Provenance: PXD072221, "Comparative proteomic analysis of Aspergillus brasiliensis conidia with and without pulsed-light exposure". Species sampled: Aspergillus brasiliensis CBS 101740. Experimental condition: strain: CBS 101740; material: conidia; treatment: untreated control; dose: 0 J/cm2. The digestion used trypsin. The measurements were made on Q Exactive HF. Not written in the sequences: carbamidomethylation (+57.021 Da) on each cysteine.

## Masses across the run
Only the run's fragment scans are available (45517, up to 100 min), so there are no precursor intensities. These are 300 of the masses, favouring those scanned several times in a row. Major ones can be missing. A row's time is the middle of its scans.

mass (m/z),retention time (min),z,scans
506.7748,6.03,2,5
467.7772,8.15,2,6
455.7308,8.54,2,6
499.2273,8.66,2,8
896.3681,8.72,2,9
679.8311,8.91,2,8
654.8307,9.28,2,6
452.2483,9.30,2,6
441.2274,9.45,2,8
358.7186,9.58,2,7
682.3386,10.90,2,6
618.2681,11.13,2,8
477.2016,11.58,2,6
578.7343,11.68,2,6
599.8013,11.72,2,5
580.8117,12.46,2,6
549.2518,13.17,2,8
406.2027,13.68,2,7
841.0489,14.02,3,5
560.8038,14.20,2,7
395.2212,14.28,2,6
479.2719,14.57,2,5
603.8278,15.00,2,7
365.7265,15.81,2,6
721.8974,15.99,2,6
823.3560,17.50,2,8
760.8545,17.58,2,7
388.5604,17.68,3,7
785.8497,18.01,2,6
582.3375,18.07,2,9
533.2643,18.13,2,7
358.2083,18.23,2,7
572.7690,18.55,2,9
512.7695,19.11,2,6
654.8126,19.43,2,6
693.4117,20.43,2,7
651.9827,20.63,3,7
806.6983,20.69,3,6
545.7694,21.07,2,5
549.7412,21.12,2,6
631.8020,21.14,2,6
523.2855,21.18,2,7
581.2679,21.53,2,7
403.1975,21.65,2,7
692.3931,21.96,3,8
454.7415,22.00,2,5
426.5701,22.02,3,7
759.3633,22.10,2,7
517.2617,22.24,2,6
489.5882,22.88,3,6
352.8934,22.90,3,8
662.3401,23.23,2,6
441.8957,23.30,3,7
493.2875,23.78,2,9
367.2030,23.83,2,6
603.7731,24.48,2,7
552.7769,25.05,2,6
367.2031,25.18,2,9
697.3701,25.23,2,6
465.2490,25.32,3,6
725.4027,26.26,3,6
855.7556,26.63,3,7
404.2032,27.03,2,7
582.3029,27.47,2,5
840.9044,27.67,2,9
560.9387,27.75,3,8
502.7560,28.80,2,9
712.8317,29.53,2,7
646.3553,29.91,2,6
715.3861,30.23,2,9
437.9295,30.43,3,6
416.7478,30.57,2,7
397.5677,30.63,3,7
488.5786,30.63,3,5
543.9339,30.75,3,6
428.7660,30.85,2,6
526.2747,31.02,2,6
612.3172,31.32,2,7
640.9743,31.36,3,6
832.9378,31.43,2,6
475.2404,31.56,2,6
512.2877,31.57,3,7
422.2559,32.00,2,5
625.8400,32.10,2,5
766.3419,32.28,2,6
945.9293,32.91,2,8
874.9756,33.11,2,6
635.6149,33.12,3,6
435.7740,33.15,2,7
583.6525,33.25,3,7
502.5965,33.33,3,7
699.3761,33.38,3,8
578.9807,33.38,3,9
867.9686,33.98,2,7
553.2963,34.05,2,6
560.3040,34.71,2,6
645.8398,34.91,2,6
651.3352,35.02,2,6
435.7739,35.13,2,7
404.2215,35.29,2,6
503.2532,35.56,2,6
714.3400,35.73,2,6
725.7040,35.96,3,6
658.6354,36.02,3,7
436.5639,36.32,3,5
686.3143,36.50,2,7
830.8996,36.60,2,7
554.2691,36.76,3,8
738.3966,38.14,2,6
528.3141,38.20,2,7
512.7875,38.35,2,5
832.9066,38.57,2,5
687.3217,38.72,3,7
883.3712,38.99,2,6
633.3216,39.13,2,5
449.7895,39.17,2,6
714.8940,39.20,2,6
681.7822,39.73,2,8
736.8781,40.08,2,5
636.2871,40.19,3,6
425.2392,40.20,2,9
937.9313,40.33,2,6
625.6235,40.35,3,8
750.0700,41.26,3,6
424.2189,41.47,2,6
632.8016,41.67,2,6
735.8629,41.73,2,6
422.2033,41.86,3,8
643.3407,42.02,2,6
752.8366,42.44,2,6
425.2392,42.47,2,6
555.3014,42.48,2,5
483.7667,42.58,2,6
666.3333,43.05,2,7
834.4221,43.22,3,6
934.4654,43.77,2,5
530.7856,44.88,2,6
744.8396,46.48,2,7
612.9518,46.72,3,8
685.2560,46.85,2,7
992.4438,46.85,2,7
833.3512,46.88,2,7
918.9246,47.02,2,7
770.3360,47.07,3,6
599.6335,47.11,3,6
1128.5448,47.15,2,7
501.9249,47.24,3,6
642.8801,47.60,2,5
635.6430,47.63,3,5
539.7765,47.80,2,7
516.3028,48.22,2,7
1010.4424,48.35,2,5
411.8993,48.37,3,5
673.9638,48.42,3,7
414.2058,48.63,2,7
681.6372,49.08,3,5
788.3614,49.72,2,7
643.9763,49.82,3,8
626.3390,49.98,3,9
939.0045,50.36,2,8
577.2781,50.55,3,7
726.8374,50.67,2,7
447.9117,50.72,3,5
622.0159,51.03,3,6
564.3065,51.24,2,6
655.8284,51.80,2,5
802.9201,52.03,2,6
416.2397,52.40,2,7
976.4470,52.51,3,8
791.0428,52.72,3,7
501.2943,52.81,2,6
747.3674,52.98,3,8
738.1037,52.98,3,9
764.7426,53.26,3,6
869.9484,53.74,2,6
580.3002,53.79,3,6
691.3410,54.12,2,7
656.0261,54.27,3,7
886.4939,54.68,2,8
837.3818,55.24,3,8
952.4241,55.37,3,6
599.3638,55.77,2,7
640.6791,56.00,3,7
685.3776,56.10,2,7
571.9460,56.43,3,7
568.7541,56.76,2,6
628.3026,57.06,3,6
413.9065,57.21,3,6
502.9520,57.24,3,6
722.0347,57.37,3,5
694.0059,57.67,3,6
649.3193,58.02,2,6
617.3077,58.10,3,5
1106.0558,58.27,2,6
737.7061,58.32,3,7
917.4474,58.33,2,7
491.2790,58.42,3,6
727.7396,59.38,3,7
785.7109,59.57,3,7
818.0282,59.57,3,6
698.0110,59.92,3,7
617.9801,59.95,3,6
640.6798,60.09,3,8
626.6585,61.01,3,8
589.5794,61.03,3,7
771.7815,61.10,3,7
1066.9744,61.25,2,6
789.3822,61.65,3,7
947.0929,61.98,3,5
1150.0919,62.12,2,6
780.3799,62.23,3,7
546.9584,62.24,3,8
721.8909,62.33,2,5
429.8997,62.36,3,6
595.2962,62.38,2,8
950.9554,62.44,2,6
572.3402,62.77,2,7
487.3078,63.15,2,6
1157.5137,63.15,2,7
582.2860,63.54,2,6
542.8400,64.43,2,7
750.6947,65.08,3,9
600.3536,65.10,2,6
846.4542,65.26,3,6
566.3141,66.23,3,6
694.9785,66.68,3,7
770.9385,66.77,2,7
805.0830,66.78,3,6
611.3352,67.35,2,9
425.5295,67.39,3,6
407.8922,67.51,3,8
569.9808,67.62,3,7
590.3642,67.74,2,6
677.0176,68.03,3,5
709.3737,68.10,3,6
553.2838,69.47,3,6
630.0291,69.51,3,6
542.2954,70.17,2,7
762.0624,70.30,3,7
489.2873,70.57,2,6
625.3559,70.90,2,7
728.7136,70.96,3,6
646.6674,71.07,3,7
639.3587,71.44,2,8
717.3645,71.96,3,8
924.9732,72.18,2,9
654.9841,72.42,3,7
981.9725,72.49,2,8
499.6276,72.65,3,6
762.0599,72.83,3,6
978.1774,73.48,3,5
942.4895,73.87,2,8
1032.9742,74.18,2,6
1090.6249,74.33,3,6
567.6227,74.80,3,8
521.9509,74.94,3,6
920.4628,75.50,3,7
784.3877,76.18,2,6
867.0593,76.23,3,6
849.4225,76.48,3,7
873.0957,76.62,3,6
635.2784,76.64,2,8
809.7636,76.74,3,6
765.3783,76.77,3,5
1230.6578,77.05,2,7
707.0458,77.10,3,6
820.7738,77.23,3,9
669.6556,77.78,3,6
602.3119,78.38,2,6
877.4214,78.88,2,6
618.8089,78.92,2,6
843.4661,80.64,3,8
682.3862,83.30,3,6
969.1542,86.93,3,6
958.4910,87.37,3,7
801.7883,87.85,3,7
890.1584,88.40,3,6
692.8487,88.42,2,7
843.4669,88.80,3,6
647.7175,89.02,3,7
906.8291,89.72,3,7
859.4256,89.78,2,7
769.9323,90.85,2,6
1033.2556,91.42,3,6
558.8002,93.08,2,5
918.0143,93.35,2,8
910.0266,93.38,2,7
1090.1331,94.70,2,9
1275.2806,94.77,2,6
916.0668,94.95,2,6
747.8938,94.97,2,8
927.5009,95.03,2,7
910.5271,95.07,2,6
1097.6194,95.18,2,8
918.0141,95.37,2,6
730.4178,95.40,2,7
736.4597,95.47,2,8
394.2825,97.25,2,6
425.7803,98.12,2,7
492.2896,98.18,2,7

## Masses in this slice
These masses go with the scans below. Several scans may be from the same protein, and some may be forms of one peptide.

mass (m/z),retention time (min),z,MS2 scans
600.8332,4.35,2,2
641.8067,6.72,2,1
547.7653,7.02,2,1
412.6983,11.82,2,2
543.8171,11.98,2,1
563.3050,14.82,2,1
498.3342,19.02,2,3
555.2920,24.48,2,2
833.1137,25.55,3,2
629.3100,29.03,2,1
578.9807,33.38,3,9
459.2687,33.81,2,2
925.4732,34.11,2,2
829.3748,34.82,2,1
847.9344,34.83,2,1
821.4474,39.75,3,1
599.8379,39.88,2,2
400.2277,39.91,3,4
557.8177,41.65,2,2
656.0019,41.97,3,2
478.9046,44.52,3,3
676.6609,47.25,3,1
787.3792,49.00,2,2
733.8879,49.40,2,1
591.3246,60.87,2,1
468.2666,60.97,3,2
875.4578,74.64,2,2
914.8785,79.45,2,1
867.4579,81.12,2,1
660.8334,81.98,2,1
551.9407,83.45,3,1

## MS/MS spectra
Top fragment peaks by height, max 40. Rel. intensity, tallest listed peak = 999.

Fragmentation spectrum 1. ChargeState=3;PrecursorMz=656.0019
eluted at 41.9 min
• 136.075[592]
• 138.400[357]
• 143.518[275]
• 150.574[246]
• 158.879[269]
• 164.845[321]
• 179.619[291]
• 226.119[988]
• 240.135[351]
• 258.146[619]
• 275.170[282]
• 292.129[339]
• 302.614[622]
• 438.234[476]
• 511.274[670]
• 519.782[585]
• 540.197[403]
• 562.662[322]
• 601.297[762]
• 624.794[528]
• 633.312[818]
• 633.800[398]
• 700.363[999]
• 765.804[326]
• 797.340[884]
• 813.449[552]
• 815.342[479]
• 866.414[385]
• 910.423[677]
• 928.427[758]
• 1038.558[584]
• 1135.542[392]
First choice: ENGQEKEIPQIVYYQK (0.90)
Identified fragments: 275.170 = y(2); 438.234 = y(3); 601.297 = y(4); 700.363 = y(5); 813.449 = y(6); 1038.558 = y(8); 519.782 = y(8)++; 815.342 = b(7); 928.427 = b(8); 258.146 = y(2)-NH3; 511.274 = y(8)-NH3++; 540.197 = b(5)-H2O; 797.340 = b(7)-H2O; 910.423 = b(8)-H2O; 1135.542 = b(10)-H2O; 226.119 = PQ internal; 292.129 = YQ internal; 136.075 = immonium Y

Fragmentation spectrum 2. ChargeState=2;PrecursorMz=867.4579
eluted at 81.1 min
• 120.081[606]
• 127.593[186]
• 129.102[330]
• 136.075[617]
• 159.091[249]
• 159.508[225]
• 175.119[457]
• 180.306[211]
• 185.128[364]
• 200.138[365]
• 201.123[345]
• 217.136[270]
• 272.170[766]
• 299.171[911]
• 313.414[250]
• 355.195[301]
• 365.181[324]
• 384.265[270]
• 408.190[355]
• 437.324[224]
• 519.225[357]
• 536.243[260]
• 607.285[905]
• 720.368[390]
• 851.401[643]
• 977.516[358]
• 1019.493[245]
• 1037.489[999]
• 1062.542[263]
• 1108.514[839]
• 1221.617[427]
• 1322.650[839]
First choice: LANITLAWMIAQCTK (0.99)
Identified fragments: 408.190 = y(3); 536.243 = y(4); 607.285 = y(5); 720.368 = y(6); 851.401 = y(7); 1037.489 = y(8); 1108.514 = y(9); 1221.617 = y(10); 1322.650 = y(11); 185.128 = b(2); 299.171 = b(3); 129.102 = y(1)-H2O; 519.225 = y(4)-NH3; 159.091 = immonium W

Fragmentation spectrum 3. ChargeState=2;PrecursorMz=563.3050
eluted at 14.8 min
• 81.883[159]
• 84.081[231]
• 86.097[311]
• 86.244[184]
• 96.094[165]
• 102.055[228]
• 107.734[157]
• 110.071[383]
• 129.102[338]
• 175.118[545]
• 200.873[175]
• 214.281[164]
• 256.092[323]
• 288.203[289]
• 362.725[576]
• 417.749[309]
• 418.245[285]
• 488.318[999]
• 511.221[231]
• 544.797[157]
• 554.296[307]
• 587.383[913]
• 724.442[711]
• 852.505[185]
First choice: GSEQHVSIIR (0.99)
Identified fragments: 175.118 = y(1); 288.203 = y(2); 488.318 = y(4); 587.383 = y(5); 724.442 = y(6); 362.725 = y(6)++; 852.505 = y(7); 417.749 = y(7)-H2O++; 418.245 = y(7)-NH3++; 256.092 = b(3)-H2O; 554.296 = precursor-H2O++; 86.097 = immonium L/I; 102.055 = immonium E; 110.071 = immonium H

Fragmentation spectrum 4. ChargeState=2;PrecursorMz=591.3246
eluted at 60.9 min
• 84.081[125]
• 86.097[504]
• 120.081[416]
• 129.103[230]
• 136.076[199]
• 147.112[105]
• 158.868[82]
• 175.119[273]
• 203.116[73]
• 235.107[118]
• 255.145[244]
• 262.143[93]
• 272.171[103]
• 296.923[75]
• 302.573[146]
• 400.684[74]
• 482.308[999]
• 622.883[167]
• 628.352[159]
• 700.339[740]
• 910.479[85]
First choice: [Gln->pyro-Glu]-QLGFRDPLPR (0.90)
Identified fragments: 175.119 = y(1); 272.171 = y(2); 482.308 = y(4); 700.339 = b(6); 910.479 = b(8); 255.145 = y(2)-NH3; 86.097 = immonium L/I; 120.081 = immonium F

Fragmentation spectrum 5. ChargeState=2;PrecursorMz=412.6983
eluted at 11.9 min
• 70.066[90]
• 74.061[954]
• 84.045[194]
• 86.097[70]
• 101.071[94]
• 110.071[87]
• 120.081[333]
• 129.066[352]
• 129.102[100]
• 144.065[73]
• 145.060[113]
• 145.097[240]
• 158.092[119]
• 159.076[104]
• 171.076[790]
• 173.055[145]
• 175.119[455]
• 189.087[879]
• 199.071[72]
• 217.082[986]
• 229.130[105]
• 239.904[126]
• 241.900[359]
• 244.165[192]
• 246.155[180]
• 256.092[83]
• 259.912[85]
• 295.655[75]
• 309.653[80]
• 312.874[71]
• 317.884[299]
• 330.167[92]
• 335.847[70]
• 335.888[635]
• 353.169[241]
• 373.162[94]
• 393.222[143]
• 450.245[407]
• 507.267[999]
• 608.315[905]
First choice: TDTGGFAR (0.99)
Identified fragments: 175.119 = y(1); 246.155 = y(2); 393.222 = y(3); 450.245 = y(4); 507.267 = y(5); 608.315 = y(6); 217.082 = b(2); 158.092 = y(1)-NH3; 229.130 = y(2)-NH3; 295.655 = y(6)-H2O++; 353.169 = y(7)-H2O++; 199.071 = b(2)-H2O; 74.061 = a(1); 189.087 = a(2); 159.076 = TG internal; 120.081 = immonium F

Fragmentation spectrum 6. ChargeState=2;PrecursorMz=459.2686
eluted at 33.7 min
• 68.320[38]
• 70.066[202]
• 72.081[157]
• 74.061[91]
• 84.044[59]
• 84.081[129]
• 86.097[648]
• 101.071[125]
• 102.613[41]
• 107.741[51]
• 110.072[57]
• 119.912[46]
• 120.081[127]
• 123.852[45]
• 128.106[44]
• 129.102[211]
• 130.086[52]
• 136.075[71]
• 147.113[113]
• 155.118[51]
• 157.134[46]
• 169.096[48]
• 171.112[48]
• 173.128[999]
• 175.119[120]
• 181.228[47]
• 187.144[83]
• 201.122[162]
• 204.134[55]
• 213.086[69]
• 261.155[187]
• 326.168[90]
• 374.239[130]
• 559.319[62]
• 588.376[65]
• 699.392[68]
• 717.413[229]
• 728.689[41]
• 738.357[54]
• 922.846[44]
First choice: TVETILGGK (0.99)
Identified fragments: 147.113 = y(1); 204.134 = y(2); 261.155 = y(3); 374.239 = y(4); 588.376 = y(6); 717.413 = y(7); 201.122 = b(2); 129.102 = y(1)-H2O; 130.086 = y(1)-NH3; 74.061 = a(1); 173.128 = a(2); 171.112 = LG internal; 72.081 = immonium V; 84.044 = immonium E-H2O; 84.081 = immonium K-NH3; 86.097 = immonium L/I

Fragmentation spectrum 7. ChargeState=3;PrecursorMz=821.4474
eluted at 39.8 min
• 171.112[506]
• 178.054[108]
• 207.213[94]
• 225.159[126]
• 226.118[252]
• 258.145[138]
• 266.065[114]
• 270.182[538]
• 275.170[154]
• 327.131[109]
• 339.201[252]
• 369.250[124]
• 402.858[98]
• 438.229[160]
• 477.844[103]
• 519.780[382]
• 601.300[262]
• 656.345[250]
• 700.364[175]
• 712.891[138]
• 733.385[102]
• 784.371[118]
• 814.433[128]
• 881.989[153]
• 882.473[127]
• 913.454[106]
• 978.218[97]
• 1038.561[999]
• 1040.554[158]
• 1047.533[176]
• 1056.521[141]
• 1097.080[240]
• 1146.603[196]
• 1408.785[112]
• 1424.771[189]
Against scan 1, the neutral mass is about 496.34 Da heavier. Shared peaks include that scan's y(2), y(3), y(4), y(5), y(8) and y(8)++. Moved by the same mass: scan 1's b(8) to 1424.771 (b(13) here).
First choice: VAVVKENGQEKEIPQIVYYQK (0.99)
Identified fragments: 275.170 = y(2); 438.229 = y(3); 601.300 = y(4); 700.364 = y(5); 1038.561 = y(8); 519.780 = y(8)++; 1408.785 = y(11); 1047.533 = y(17)++; 1097.080 = y(18)++; 1146.603 = y(19)++; 171.112 = b(2); 270.182 = b(3); 369.250 = b(4); 656.345 = b(12)++; 1424.771 = b(13); 712.891 = b(13)++; 881.989 = b(16)++; 258.145 = y(2)-NH3; 226.118 = PQ internal; 327.131 = YY internal; 339.201 = IPQ internal

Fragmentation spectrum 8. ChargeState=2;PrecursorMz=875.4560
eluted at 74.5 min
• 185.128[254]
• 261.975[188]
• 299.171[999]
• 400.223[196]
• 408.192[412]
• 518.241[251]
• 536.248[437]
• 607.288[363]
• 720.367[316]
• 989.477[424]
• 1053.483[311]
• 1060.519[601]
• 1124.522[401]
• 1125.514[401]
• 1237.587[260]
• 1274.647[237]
Relative to scan 2, this peptide measures about 16.00 Da heavier. Recurring here: that scan's b(2), b(3), y(3), y(4), y(5) and y(6). Moved by the same mass: scan 2's y(8) to 1053.483, y(9) to 1124.522.
First choice: LANITLAWM[Oxidation]IAQCTK (0.99)
Identified fragments: 408.192 = y(3); 536.248 = y(4); 607.288 = y(5); 720.367 = y(6); 1053.483 = y(8); 1124.522 = y(9); 185.128 = b(2); 299.171 = b(3); 518.241 = y(4)-H2O; 1060.519 = y(9)-CH4SO; 1274.647 = y(11)-CH4SO

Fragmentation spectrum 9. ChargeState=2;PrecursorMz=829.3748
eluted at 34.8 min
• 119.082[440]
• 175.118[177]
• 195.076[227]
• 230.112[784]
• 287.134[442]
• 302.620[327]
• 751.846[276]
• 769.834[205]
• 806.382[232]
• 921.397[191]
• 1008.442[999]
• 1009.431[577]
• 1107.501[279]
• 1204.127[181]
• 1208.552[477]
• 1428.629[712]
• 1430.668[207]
First choice: TQGYTVSDCTAEGLR (0.99)
Identified fragments: 175.118 = y(1); 806.382 = y(7); 921.397 = y(8); 1008.442 = y(9); 1107.501 = y(10); 1208.552 = y(11); 1428.629 = y(13); 230.112 = b(2); 287.134 = b(3); 769.834 = y(14)-H2O++

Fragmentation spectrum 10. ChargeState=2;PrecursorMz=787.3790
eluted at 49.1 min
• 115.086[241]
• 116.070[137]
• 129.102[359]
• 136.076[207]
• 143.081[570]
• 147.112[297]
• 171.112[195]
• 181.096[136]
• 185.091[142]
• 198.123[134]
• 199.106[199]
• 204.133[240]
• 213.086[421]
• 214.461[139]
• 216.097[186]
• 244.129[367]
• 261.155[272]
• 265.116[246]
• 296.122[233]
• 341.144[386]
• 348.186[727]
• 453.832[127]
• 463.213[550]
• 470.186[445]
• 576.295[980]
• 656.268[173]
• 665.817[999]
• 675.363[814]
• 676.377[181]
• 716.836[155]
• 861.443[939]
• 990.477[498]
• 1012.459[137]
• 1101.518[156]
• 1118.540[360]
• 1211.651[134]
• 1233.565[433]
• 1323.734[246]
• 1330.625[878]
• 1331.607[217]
First choice: AATPN[Deamidated]QEWVLDSGGK (0.90)
Identified fragments: 147.112 = y(1); 204.133 = y(2); 261.155 = y(3); 348.186 = y(4); 463.213 = y(5); 576.295 = y(6); 675.363 = y(7); 861.443 = y(8); 990.477 = y(9); 1118.540 = y(10); 1233.565 = y(11); 1330.625 = y(12); 665.817 = y(12)++; 143.081 = b(2); 244.129 = b(3); 129.102 = y(1)-H2O; 1101.518 = y(10)-NH3; 115.086 = a(2); 171.112 = TP-CO internal; 181.096 = TP-H2O internal; 185.091 = PN[Deamidated]-CO internal; 199.106 = TP internal; 213.086 = PN[Deamidated] internal; 341.144 = PN[Deamidated]Q internal; 470.186 = PN[Deamidated]QE internal; 656.268 = PN[Deamidated]QEW internal

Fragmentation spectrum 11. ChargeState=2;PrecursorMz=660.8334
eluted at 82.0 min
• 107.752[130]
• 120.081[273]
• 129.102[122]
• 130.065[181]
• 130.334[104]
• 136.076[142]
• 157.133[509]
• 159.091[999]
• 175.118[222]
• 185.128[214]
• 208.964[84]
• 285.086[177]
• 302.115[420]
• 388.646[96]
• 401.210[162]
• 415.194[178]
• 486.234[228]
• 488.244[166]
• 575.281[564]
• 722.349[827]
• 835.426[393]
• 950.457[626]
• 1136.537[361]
First choice: ALWDLFSSPER (0.99)
Identified fragments: 175.118 = y(1); 401.210 = y(3); 488.244 = y(4); 575.281 = y(5); 722.349 = y(6); 835.426 = y(7); 950.457 = y(8); 1136.537 = y(9); 185.128 = b(2); 486.234 = b(4); 157.133 = a(2); 302.115 = WD internal; 415.194 = LWD internal; 120.081 = immonium F; 159.091 = immonium W

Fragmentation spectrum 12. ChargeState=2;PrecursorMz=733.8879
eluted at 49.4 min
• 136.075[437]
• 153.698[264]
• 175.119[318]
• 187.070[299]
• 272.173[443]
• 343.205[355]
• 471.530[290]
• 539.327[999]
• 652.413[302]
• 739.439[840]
First choice: ADAQDNISIPVPAR (0.90)
Identified fragments: 175.119 = y(1); 343.205 = y(3); 539.327 = y(5); 652.413 = y(6); 739.439 = y(7); 187.070 = b(2)

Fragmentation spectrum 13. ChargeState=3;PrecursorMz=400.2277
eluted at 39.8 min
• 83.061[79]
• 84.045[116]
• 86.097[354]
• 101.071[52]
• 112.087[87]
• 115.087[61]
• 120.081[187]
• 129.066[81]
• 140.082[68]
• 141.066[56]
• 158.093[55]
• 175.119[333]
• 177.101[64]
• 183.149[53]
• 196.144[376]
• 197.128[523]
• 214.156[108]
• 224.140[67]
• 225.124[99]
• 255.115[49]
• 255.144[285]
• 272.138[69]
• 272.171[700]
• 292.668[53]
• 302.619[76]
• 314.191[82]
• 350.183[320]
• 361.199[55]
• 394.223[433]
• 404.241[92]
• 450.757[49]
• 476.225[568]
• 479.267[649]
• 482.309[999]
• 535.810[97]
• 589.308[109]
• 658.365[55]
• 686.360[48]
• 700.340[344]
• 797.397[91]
Against scan 4, the neutral mass is about 17.03 Da heavier. The peaks in common include that scan's y(1), y(2) and y(4).
First choice: QLGFRDPLPR (0.99)
Identified fragments: 175.119 = y(1); 272.171 = y(2); 482.309 = y(4); 450.757 = y(7)++; 479.267 = y(8)++; 535.810 = y(9)++; 158.093 = y(1)-NH3; 255.144 = y(2)-NH3; 224.140 = b(2)-H2O; 225.124 = b(2)-NH3; 292.668 = b(5)-H2O++; 700.340 = b(6)-NH3; 350.183 = b(6)-H2O++; 797.397 = b(7)-NH3; 101.071 = a(1); 214.156 = a(2); 394.223 = precursor-H2O+++; 272.138 = RD internal; 361.199 = GFR internal; 476.225 = GFRD internal; 84.045 = immonium Q-NH3; 86.097 = immonium L/I; 112.087 = immonium R-NH3; 120.081 = immonium F

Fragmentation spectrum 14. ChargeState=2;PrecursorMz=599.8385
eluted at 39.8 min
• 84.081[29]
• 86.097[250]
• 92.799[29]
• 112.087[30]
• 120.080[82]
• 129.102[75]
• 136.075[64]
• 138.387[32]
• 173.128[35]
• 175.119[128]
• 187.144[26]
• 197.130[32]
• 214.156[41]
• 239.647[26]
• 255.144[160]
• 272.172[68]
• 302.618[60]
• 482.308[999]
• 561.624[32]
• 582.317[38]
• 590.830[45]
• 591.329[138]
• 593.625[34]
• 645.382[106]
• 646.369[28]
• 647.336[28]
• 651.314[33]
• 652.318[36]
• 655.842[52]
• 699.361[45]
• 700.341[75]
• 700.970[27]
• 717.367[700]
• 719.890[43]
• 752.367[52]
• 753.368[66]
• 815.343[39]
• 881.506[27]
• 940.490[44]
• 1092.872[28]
Same neutral mass as scan 13, in a different charge state and at about the same time. Shared peaks include that scan's y(1), y(2) and y(4).
First choice: QLGFRDPLPR (0.90)
Identified fragments: 175.119 = y(1); 272.172 = y(2); 482.308 = y(4); 717.367 = b(6); 255.144 = y(2)-NH3; 940.490 = y(8)-NH3; 699.361 = b(6)-H2O; 700.341 = b(6)-NH3; 214.156 = a(2); 590.830 = precursor-H2O++; 591.329 = precursor-NH3++; 86.097 = immonium L/I; 112.087 = immonium R-NH3; 120.080 = immonium F

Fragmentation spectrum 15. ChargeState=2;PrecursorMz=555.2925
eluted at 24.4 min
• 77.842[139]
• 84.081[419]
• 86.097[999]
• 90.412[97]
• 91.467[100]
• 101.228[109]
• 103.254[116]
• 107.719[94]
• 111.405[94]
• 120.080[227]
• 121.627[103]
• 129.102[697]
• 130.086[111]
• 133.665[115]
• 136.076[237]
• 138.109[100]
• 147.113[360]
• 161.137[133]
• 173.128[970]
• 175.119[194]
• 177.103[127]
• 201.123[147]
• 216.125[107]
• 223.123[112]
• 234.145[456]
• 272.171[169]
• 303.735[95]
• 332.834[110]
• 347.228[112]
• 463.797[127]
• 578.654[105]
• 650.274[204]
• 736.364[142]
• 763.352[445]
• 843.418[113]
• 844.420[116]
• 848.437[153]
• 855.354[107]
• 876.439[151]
First choice: RGCEFLISK (0.99)
Identified fragments: 147.113 = y(1); 234.145 = y(2); 347.228 = y(3); 650.274 = b(5); 763.352 = b(6); 876.439 = b(7); 129.102 = y(1)-H2O; 130.086 = y(1)-NH3; 84.081 = immonium K-NH3; 86.097 = immonium L/I; 120.080 = immonium F

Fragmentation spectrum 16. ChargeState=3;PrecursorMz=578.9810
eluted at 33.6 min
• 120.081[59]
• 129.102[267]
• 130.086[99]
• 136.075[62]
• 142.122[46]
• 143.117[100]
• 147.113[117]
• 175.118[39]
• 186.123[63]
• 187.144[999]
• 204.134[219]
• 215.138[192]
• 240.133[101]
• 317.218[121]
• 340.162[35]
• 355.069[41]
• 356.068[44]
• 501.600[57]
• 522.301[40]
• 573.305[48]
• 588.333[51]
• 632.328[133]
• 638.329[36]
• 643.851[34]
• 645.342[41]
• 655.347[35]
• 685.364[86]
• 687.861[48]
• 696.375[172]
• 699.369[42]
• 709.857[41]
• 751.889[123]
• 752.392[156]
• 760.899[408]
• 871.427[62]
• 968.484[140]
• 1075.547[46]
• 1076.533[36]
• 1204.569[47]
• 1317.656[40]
First choice: SLRDTIEM[Oxidation]IEKGIGR via the M+1 peak (0.50); alternatively anything else (0.50)
Identified fragments: 175.118 = y(1); 573.305 = b(5); 1075.547 = b(9); 1204.569 = b(10); 751.889 = b(13)++; 752.392 = b(13)++ iso1

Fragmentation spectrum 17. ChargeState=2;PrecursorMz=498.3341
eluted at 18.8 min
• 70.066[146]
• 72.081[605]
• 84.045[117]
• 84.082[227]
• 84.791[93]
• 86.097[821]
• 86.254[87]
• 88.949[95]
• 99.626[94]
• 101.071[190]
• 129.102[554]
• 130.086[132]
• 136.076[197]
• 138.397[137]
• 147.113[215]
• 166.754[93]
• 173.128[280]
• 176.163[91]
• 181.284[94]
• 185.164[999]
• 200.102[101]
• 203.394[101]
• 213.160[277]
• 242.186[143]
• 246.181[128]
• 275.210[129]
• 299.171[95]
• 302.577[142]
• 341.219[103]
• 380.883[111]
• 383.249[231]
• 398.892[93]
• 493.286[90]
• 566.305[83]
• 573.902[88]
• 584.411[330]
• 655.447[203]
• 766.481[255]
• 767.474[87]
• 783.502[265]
First choice: LVQAPVLKK (0.99)
Identified fragments: 147.113 = y(1); 275.210 = y(2); 584.411 = y(5); 655.447 = y(6); 783.502 = y(7); 213.160 = b(2); 341.219 = b(3); 129.102 = y(1)-H2O; 130.086 = y(1)-NH3; 766.481 = y(7)-NH3; 185.164 = a(2); 200.102 = QA internal; 242.186 = LK internal; 299.171 = VQA internal; 70.066 = immonium P; 72.081 = immonium V; 84.045 = immonium Q-NH3; 84.082 = immonium K-NH3; 86.097 = immonium L/I; 101.071 = immonium Q

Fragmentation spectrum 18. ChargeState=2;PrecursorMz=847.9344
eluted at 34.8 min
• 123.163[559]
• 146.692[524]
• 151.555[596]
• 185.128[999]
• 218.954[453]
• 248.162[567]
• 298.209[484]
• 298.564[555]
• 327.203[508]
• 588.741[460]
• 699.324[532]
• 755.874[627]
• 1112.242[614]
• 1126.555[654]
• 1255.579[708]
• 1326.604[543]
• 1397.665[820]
First choice: LAIAAETDEDRYVTK (0.90)
Identified fragments: 248.162 = y(2); 1126.555 = y(9); 1255.579 = y(10); 1326.604 = y(11); 1397.665 = y(12); 699.324 = y(12)++; 755.874 = y(13)++; 185.128 = b(2); 298.209 = b(3); 327.203 = AIAA internal

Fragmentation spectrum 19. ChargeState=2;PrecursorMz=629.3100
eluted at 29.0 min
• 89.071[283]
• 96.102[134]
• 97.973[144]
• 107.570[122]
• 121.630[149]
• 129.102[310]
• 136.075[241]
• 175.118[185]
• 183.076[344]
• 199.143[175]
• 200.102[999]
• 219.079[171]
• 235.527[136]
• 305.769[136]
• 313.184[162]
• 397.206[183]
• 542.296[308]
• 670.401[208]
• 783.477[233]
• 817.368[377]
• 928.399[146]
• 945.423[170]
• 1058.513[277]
First choice: AQIQAAYDSYK (0.90)
Identified fragments: 397.206 = y(3); 817.368 = y(7); 945.423 = y(8); 1058.513 = y(9); 200.102 = b(2); 313.184 = b(3); 129.102 = y(1)-H2O; 928.399 = y(8)-NH3; 183.076 = b(2)-NH3; 136.075 = immonium Y

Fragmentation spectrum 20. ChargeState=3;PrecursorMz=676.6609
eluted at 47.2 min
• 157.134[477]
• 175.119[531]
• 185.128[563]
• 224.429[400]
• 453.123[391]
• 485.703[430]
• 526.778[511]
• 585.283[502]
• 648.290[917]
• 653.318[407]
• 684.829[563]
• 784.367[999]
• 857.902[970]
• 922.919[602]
First choice: IAEFAEAEDTDAYRGITR (0.90)
Identified fragments: 175.119 = y(1); 526.778 = y(9)++; 784.367 = y(14)++; 857.902 = y(15)++; 185.128 = b(2); 157.134 = a(2)

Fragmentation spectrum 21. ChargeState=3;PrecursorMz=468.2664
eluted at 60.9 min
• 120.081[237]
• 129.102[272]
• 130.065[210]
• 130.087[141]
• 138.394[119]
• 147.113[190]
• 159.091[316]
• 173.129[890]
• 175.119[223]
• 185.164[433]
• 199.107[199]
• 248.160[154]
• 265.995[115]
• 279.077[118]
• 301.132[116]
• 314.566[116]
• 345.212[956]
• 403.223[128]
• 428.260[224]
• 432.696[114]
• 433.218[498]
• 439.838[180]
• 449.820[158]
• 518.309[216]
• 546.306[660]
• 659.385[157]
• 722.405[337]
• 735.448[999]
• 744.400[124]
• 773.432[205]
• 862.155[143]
First choice: RFELINWVPTK (0.99)
Identified fragments: 147.113 = y(1); 248.160 = y(2); 345.212 = y(3); 744.400 = y(6); 433.218 = b(3); 546.306 = b(4); 659.385 = b(5); 773.432 = b(6); 129.102 = y(1)-H2O; 130.087 = y(1)-NH3; 518.309 = a(4); 199.107 = PT internal; 120.081 = immonium F; 159.091 = immonium W

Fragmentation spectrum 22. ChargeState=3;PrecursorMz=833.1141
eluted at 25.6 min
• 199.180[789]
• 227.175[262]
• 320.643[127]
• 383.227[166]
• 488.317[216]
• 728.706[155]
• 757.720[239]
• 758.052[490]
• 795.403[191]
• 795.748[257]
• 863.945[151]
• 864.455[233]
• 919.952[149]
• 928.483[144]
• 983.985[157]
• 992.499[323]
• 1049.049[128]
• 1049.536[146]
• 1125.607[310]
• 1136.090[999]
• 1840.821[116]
First choice: IISSIEQKEESKGSEQHVSIIR (0.90)
Identified fragments: 488.317 = y(4); 1125.607 = y(10); 863.945 = y(15)++; 992.499 = y(17)++; 1049.049 = y(18)++; 1136.090 = y(20)++; 757.720 = y(20)+++; 227.175 = b(2); 983.985 = y(17)-NH3++; 383.227 = b(4)-H2O; 199.180 = a(2); 758.052 = y(20)+++ iso1

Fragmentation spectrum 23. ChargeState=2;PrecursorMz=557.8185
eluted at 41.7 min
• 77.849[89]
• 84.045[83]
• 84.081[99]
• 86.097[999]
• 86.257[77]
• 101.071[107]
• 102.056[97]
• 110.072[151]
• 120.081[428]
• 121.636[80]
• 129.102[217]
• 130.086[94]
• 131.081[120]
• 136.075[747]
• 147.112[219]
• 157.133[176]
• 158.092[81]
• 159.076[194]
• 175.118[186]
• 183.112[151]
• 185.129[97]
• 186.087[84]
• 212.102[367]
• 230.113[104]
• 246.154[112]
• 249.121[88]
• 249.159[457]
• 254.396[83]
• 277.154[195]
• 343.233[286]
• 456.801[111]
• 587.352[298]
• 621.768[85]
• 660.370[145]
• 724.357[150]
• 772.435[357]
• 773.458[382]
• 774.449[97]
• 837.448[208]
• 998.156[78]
First choice: ASALGQPFPVK (0.98)
Identified fragments: 147.112 = y(1); 343.233 = y(3); 587.352 = y(5); 772.435 = y(7); 159.076 = b(2); 230.113 = b(3); 129.102 = y(1)-H2O; 130.086 = y(1)-NH3; 212.102 = b(3)-H2O; 131.081 = a(2); 157.133 = AL-CO internal; 158.092 = GQ-CO internal; 185.129 = AL internal; 186.087 = GQ internal; 84.045 = immonium Q-NH3; 84.081 = immonium K-NH3; 86.097 = immonium L/I; 101.071 = immonium Q; 120.081 = immonium F

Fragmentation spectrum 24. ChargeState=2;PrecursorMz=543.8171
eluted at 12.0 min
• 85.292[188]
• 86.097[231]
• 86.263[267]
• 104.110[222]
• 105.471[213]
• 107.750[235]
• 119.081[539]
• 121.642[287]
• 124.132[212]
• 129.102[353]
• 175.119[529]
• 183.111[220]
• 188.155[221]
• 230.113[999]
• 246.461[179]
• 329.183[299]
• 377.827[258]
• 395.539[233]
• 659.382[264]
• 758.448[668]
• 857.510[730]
First choice: TQVVENLKR (0.99)
Identified fragments: 175.119 = y(1); 659.382 = y(5); 758.448 = y(6); 857.510 = y(7); 230.113 = b(2); 329.183 = b(3); 86.097 = immonium L/I

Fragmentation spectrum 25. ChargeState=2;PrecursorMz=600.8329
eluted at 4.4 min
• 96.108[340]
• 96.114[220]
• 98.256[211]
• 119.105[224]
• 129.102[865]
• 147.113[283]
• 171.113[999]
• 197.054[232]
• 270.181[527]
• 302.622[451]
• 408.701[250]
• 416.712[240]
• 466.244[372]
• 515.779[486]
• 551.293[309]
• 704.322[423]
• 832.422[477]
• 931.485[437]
Compared with scan 7, this peptide measures about 1261.67 Da lighter. Shared peaks include scan 7's b(2) and b(3). Shifted by that mass, divided by the ion's charge: scan 7's y(11) to 147.113 (y(1) here), y(18)++ to 466.244 (y(8)++ here), y(19)++ to 515.779 (y(9)++ here).
First choice: VAVVKENGQEK (0.99)
Identified fragments: 147.113 = y(1); 704.322 = y(6); 832.422 = y(7); 416.712 = y(7)++; 931.485 = y(8); 466.244 = y(8)++; 515.779 = y(9)++; 551.293 = y(10)++; 171.113 = b(2); 270.181 = b(3); 129.102 = y(1)-H2O

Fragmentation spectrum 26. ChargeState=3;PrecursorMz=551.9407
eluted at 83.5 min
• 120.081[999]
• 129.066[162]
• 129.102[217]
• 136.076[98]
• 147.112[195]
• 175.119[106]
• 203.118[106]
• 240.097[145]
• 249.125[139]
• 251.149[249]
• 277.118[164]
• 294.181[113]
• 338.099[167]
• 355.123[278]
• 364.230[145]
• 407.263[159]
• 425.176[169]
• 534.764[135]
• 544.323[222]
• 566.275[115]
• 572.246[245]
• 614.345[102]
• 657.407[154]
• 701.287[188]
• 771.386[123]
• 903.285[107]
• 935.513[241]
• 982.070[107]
First choice: QQDAFEFMLHLFK (0.99)
Identified fragments: 147.112 = y(1); 294.181 = y(2); 407.263 = y(3); 544.323 = y(4); 657.407 = y(5); 935.513 = y(7); 129.102 = y(1)-H2O; 240.097 = b(2)-NH3; 355.123 = b(3)-NH3; 425.176 = b(4)-H2O; 572.246 = b(5)-H2O; 701.287 = b(6)-H2O; 249.125 = FE-CO internal; 251.149 = LH internal; 277.118 = FE internal; 120.081 = immonium F

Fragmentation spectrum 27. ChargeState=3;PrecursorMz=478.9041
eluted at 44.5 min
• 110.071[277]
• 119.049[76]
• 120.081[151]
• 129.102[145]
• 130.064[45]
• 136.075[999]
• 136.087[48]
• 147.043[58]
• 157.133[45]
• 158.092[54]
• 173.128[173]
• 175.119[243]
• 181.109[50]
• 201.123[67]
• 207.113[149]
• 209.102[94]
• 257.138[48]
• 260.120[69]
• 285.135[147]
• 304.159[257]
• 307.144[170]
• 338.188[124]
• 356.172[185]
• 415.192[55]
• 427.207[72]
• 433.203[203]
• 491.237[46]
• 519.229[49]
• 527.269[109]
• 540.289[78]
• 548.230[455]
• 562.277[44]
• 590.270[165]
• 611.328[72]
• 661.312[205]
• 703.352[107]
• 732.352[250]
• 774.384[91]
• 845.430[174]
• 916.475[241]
First choice: YAFHALALDEER (0.99)
Identified fragments: 175.119 = y(1); 304.159 = y(2); 433.203 = y(3); 548.230 = y(4); 661.312 = y(5); 732.352 = y(6); 845.430 = y(7); 916.475 = y(8); 527.269 = y(9)++; 519.229 = b(4); 260.120 = b(4)++; 590.270 = b(5); 703.352 = b(6); 774.384 = b(7); 158.092 = y(1)-NH3; 415.192 = y(3)-H2O; 207.113 = a(2); 491.237 = a(4); 562.277 = a(5); 181.109 = HA-CO internal; 209.102 = HA internal; 257.138 = FH-CO internal; 285.135 = FH internal; 356.172 = AFH internal; 427.207 = AFHA internal; 110.071 = immonium H; 120.081 = immonium F; 136.075 = immonium Y

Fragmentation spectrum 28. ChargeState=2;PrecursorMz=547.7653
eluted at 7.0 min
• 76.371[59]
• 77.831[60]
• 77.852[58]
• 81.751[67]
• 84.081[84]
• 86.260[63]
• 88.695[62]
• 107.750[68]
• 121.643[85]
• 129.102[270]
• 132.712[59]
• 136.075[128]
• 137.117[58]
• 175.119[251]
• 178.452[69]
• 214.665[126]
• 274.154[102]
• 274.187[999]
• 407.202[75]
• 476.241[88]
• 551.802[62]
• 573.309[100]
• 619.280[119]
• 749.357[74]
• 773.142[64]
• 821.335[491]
First choice: YSRPDSDVR (0.98)
Identified fragments: 175.119 = y(1); 274.187 = y(2); 476.241 = y(4); 407.202 = b(3); 619.280 = b(5); 821.335 = b(7); 136.075 = immonium Y

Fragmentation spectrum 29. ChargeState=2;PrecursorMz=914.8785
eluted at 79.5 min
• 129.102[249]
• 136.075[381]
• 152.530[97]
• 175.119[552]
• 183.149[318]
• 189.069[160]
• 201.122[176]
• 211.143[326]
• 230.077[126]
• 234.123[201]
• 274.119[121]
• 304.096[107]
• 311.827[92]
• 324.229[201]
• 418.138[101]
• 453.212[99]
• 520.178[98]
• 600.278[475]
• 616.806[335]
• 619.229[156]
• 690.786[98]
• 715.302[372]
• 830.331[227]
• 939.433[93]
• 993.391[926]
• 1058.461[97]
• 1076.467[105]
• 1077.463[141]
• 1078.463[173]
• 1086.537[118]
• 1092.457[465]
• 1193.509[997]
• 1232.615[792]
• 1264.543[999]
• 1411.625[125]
First choice: GMDNFATVYDDFYDR (0.99)
Identified fragments: 175.119 = y(1); 453.212 = y(3); 600.278 = y(4); 715.302 = y(5); 830.331 = y(6); 993.391 = y(7); 1092.457 = y(8); 1193.509 = y(9); 1264.543 = y(10); 1411.625 = y(11); 189.069 = b(2); 304.096 = b(3); 418.138 = b(4); 201.122 = TV internal; 230.077 = DN internal; 136.075 = immonium Y

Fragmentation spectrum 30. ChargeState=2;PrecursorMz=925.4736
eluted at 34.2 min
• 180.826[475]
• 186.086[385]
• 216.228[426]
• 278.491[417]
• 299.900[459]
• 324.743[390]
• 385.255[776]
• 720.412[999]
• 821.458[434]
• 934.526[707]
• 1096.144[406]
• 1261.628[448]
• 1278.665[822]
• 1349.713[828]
First choice: NATDVAQTDLTPTHPIR (0.90)
Identified fragments: 385.255 = y(3); 720.412 = y(6); 821.458 = y(7); 1278.665 = y(11); 1349.713 = y(12); 186.086 = b(2)

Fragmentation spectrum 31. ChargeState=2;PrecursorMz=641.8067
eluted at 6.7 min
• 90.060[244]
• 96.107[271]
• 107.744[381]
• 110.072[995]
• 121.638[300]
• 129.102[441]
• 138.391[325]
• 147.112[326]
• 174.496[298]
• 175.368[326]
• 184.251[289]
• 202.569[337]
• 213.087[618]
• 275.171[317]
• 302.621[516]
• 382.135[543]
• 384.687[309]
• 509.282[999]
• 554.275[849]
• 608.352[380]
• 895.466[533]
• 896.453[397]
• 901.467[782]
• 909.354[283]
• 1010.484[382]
First choice: SSPDSAEVPHQK via the M+1 peak (0.99)
Identified fragments: 147.112 = y(1); 275.171 = y(2); 509.282 = y(4); 608.352 = y(5); 895.466 = y(8); 1010.484 = y(9); 554.275 = y(10)++; 129.102 = y(1)-H2O; 213.087 = PD internal; 110.072 = immonium H

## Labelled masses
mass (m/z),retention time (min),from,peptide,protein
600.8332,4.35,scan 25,VAVVKENGQEK,T6SS Phospholipase effector Tle1-like catalytic domain-containing protein (A0A1L9V2E8)
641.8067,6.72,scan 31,SSPDSAEVPHQK via the M+1 peak,Ubiquitin carboxyl-terminal hydrolase (A0A1L9UV15)
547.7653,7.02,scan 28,YSRPDSDVR,Ubiquitin carboxyl-terminal hydrolase (A0A1L9UV15)
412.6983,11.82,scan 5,TDTGGFAR,T6SS Phospholipase effector Tle1-like catalytic domain-containing protein (A0A1L9V2E8)
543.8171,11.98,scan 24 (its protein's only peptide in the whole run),TQVVENLKR,histone deacetylase (A0A1L9UM48) (rests on one peptide)
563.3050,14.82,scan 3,GSEQHVSIIR,14-3-3 domain-containing protein (A0A1L9UGE7)
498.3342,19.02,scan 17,LVQAPVLKK,T6SS Phospholipase effector Tle1-like catalytic domain-containing protein (A0A1L9V2E8)
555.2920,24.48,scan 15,RGCEFLISK,Terpene cyclase/mutase family member (A0A1L9UCG6)
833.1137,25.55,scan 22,IISSIEQKEESKGSEQHVSIIR,14-3-3 domain-containing protein (A0A1L9UGE7)
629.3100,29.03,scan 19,AQIQAAYDSYK,C2H2-type domain-containing protein (A0A1L9UB76)
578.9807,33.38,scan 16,SLRDTIEM[Oxidation]IEKGIGR via the M+1 peak (uncertain),"Glycogen [starch] synthase (A0A1L9UVR9), if the peptide is right"
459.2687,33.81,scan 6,TVETILGGK,T6SS Phospholipase effector Tle1-like catalytic domain-containing protein (A0A1L9V2E8)
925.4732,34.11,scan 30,NATDVAQTDLTPTHPIR,14-3-3 domain-containing protein (A0A1L9UGE7)
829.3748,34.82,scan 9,TQGYTVSDCTAEGLR,Terpene cyclase/mutase family member (A0A1L9UCG6)
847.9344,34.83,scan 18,LAIAAETDEDRYVTK,Ubiquitin carboxyl-terminal hydrolase (A0A1L9UV15)
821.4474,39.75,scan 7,VAVVKENGQEKEIPQIVYYQK,T6SS Phospholipase effector Tle1-like catalytic domain-containing protein (A0A1L9V2E8)
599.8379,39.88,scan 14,QLGFRDPLPR,T6SS Phospholipase effector Tle1-like catalytic domain-containing protein (A0A1L9V2E8)
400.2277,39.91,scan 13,QLGFRDPLPR,T6SS Phospholipase effector Tle1-like catalytic domain-containing protein (A0A1L9V2E8)
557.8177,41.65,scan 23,ASALGQPFPVK,C2H2-type domain-containing protein (A0A1L9UB76)
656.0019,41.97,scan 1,ENGQEKEIPQIVYYQK,T6SS Phospholipase effector Tle1-like catalytic domain-containing protein (A0A1L9V2E8)
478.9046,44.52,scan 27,YAFHALALDEER,T6SS Phospholipase effector Tle1-like catalytic domain-containing protein (A0A1L9V2E8)
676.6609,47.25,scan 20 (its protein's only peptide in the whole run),IAEFAEAEDTDAYRGITR,Importin N-terminal domain-containing protein (A0A1L9UL21) (rests on one peptide)
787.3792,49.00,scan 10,AATPN[Deamidated]QEWVLDSGGK,T6SS Phospholipase effector Tle1-like catalytic domain-containing protein (A0A1L9V2E8)
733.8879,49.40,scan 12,ADAQDNISIPVPAR,Ubiquitin carboxyl-terminal hydrolase (A0A1L9UV15)
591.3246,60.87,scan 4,[Gln->pyro-Glu]-QLGFRDPLPR,T6SS Phospholipase effector Tle1-like catalytic domain-containing protein (A0A1L9V2E8)
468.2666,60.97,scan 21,RFELINWVPTK,Ubiquitin carboxyl-terminal hydrolase (A0A1L9UV15)
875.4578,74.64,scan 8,LANITLAWM[Oxidation]IAQCTK,T6SS Phospholipase effector Tle1-like catalytic domain-containing protein (A0A1L9V2E8)
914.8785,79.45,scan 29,GMDNFATVYDDFYDR,T6SS Phospholipase effector Tle1-like catalytic domain-containing protein (A0A1L9V2E8)
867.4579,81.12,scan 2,LANITLAWMIAQCTK,T6SS Phospholipase effector Tle1-like catalytic domain-containing protein (A0A1L9V2E8)
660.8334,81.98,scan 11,ALWDLFSSPER,C2H2-type domain-containing protein (A0A1L9UB76)
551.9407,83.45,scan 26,QQDAFEFMLHLFK,Ubiquitin carboxyl-terminal hydrolase (A0A1L9UV15)

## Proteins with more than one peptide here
- Scans 1, 2, 4, 5, 6, 7, 8, 10, 13, 14, 17, 25, 27 and 29: 11 peptides of T6SS Phospholipase effector Tle1-like catalytic domain-containing protein (ASPBRDRAFT_167625, A0A1L9V2E8). These scans cover residues 38-58, 127-141, 153-162, 206-217, 257-271, 305-321 and 372-395 of its 412 residues.
- Scans 3, 22 and 30: 3 peptides of 14-3-3 domain-containing protein (ASPBRDRAFT_197436, A0A1L9UGE7). These scans cover residues 91-112 and 183-199 of its 300 residues.
- Scans 9 and 15: 2 peptides of Terpene cyclase/mutase family member (ASPBRDRAFT_45616, A0A1L9UCG6). These scans cover residues 458-472 and 620-628 of its 735 residues.
- Scans 11, 19 and 23: 3 peptides of C2H2-type domain-containing protein (ASPBRDRAFT_131779, A0A1L9UB76). These scans cover residues 120-130, 369-379 and 527-537 of its 847 residues.
- Scans 12, 18, 21, 26, 28 and 31: 6 peptides of Ubiquitin carboxyl-terminal hydrolase (ASPBRDRAFT_191639, A0A1L9UV15). These scans cover residues 91-105, 364-384, 407-419, 457-470 and 534-544 of its 780 residues.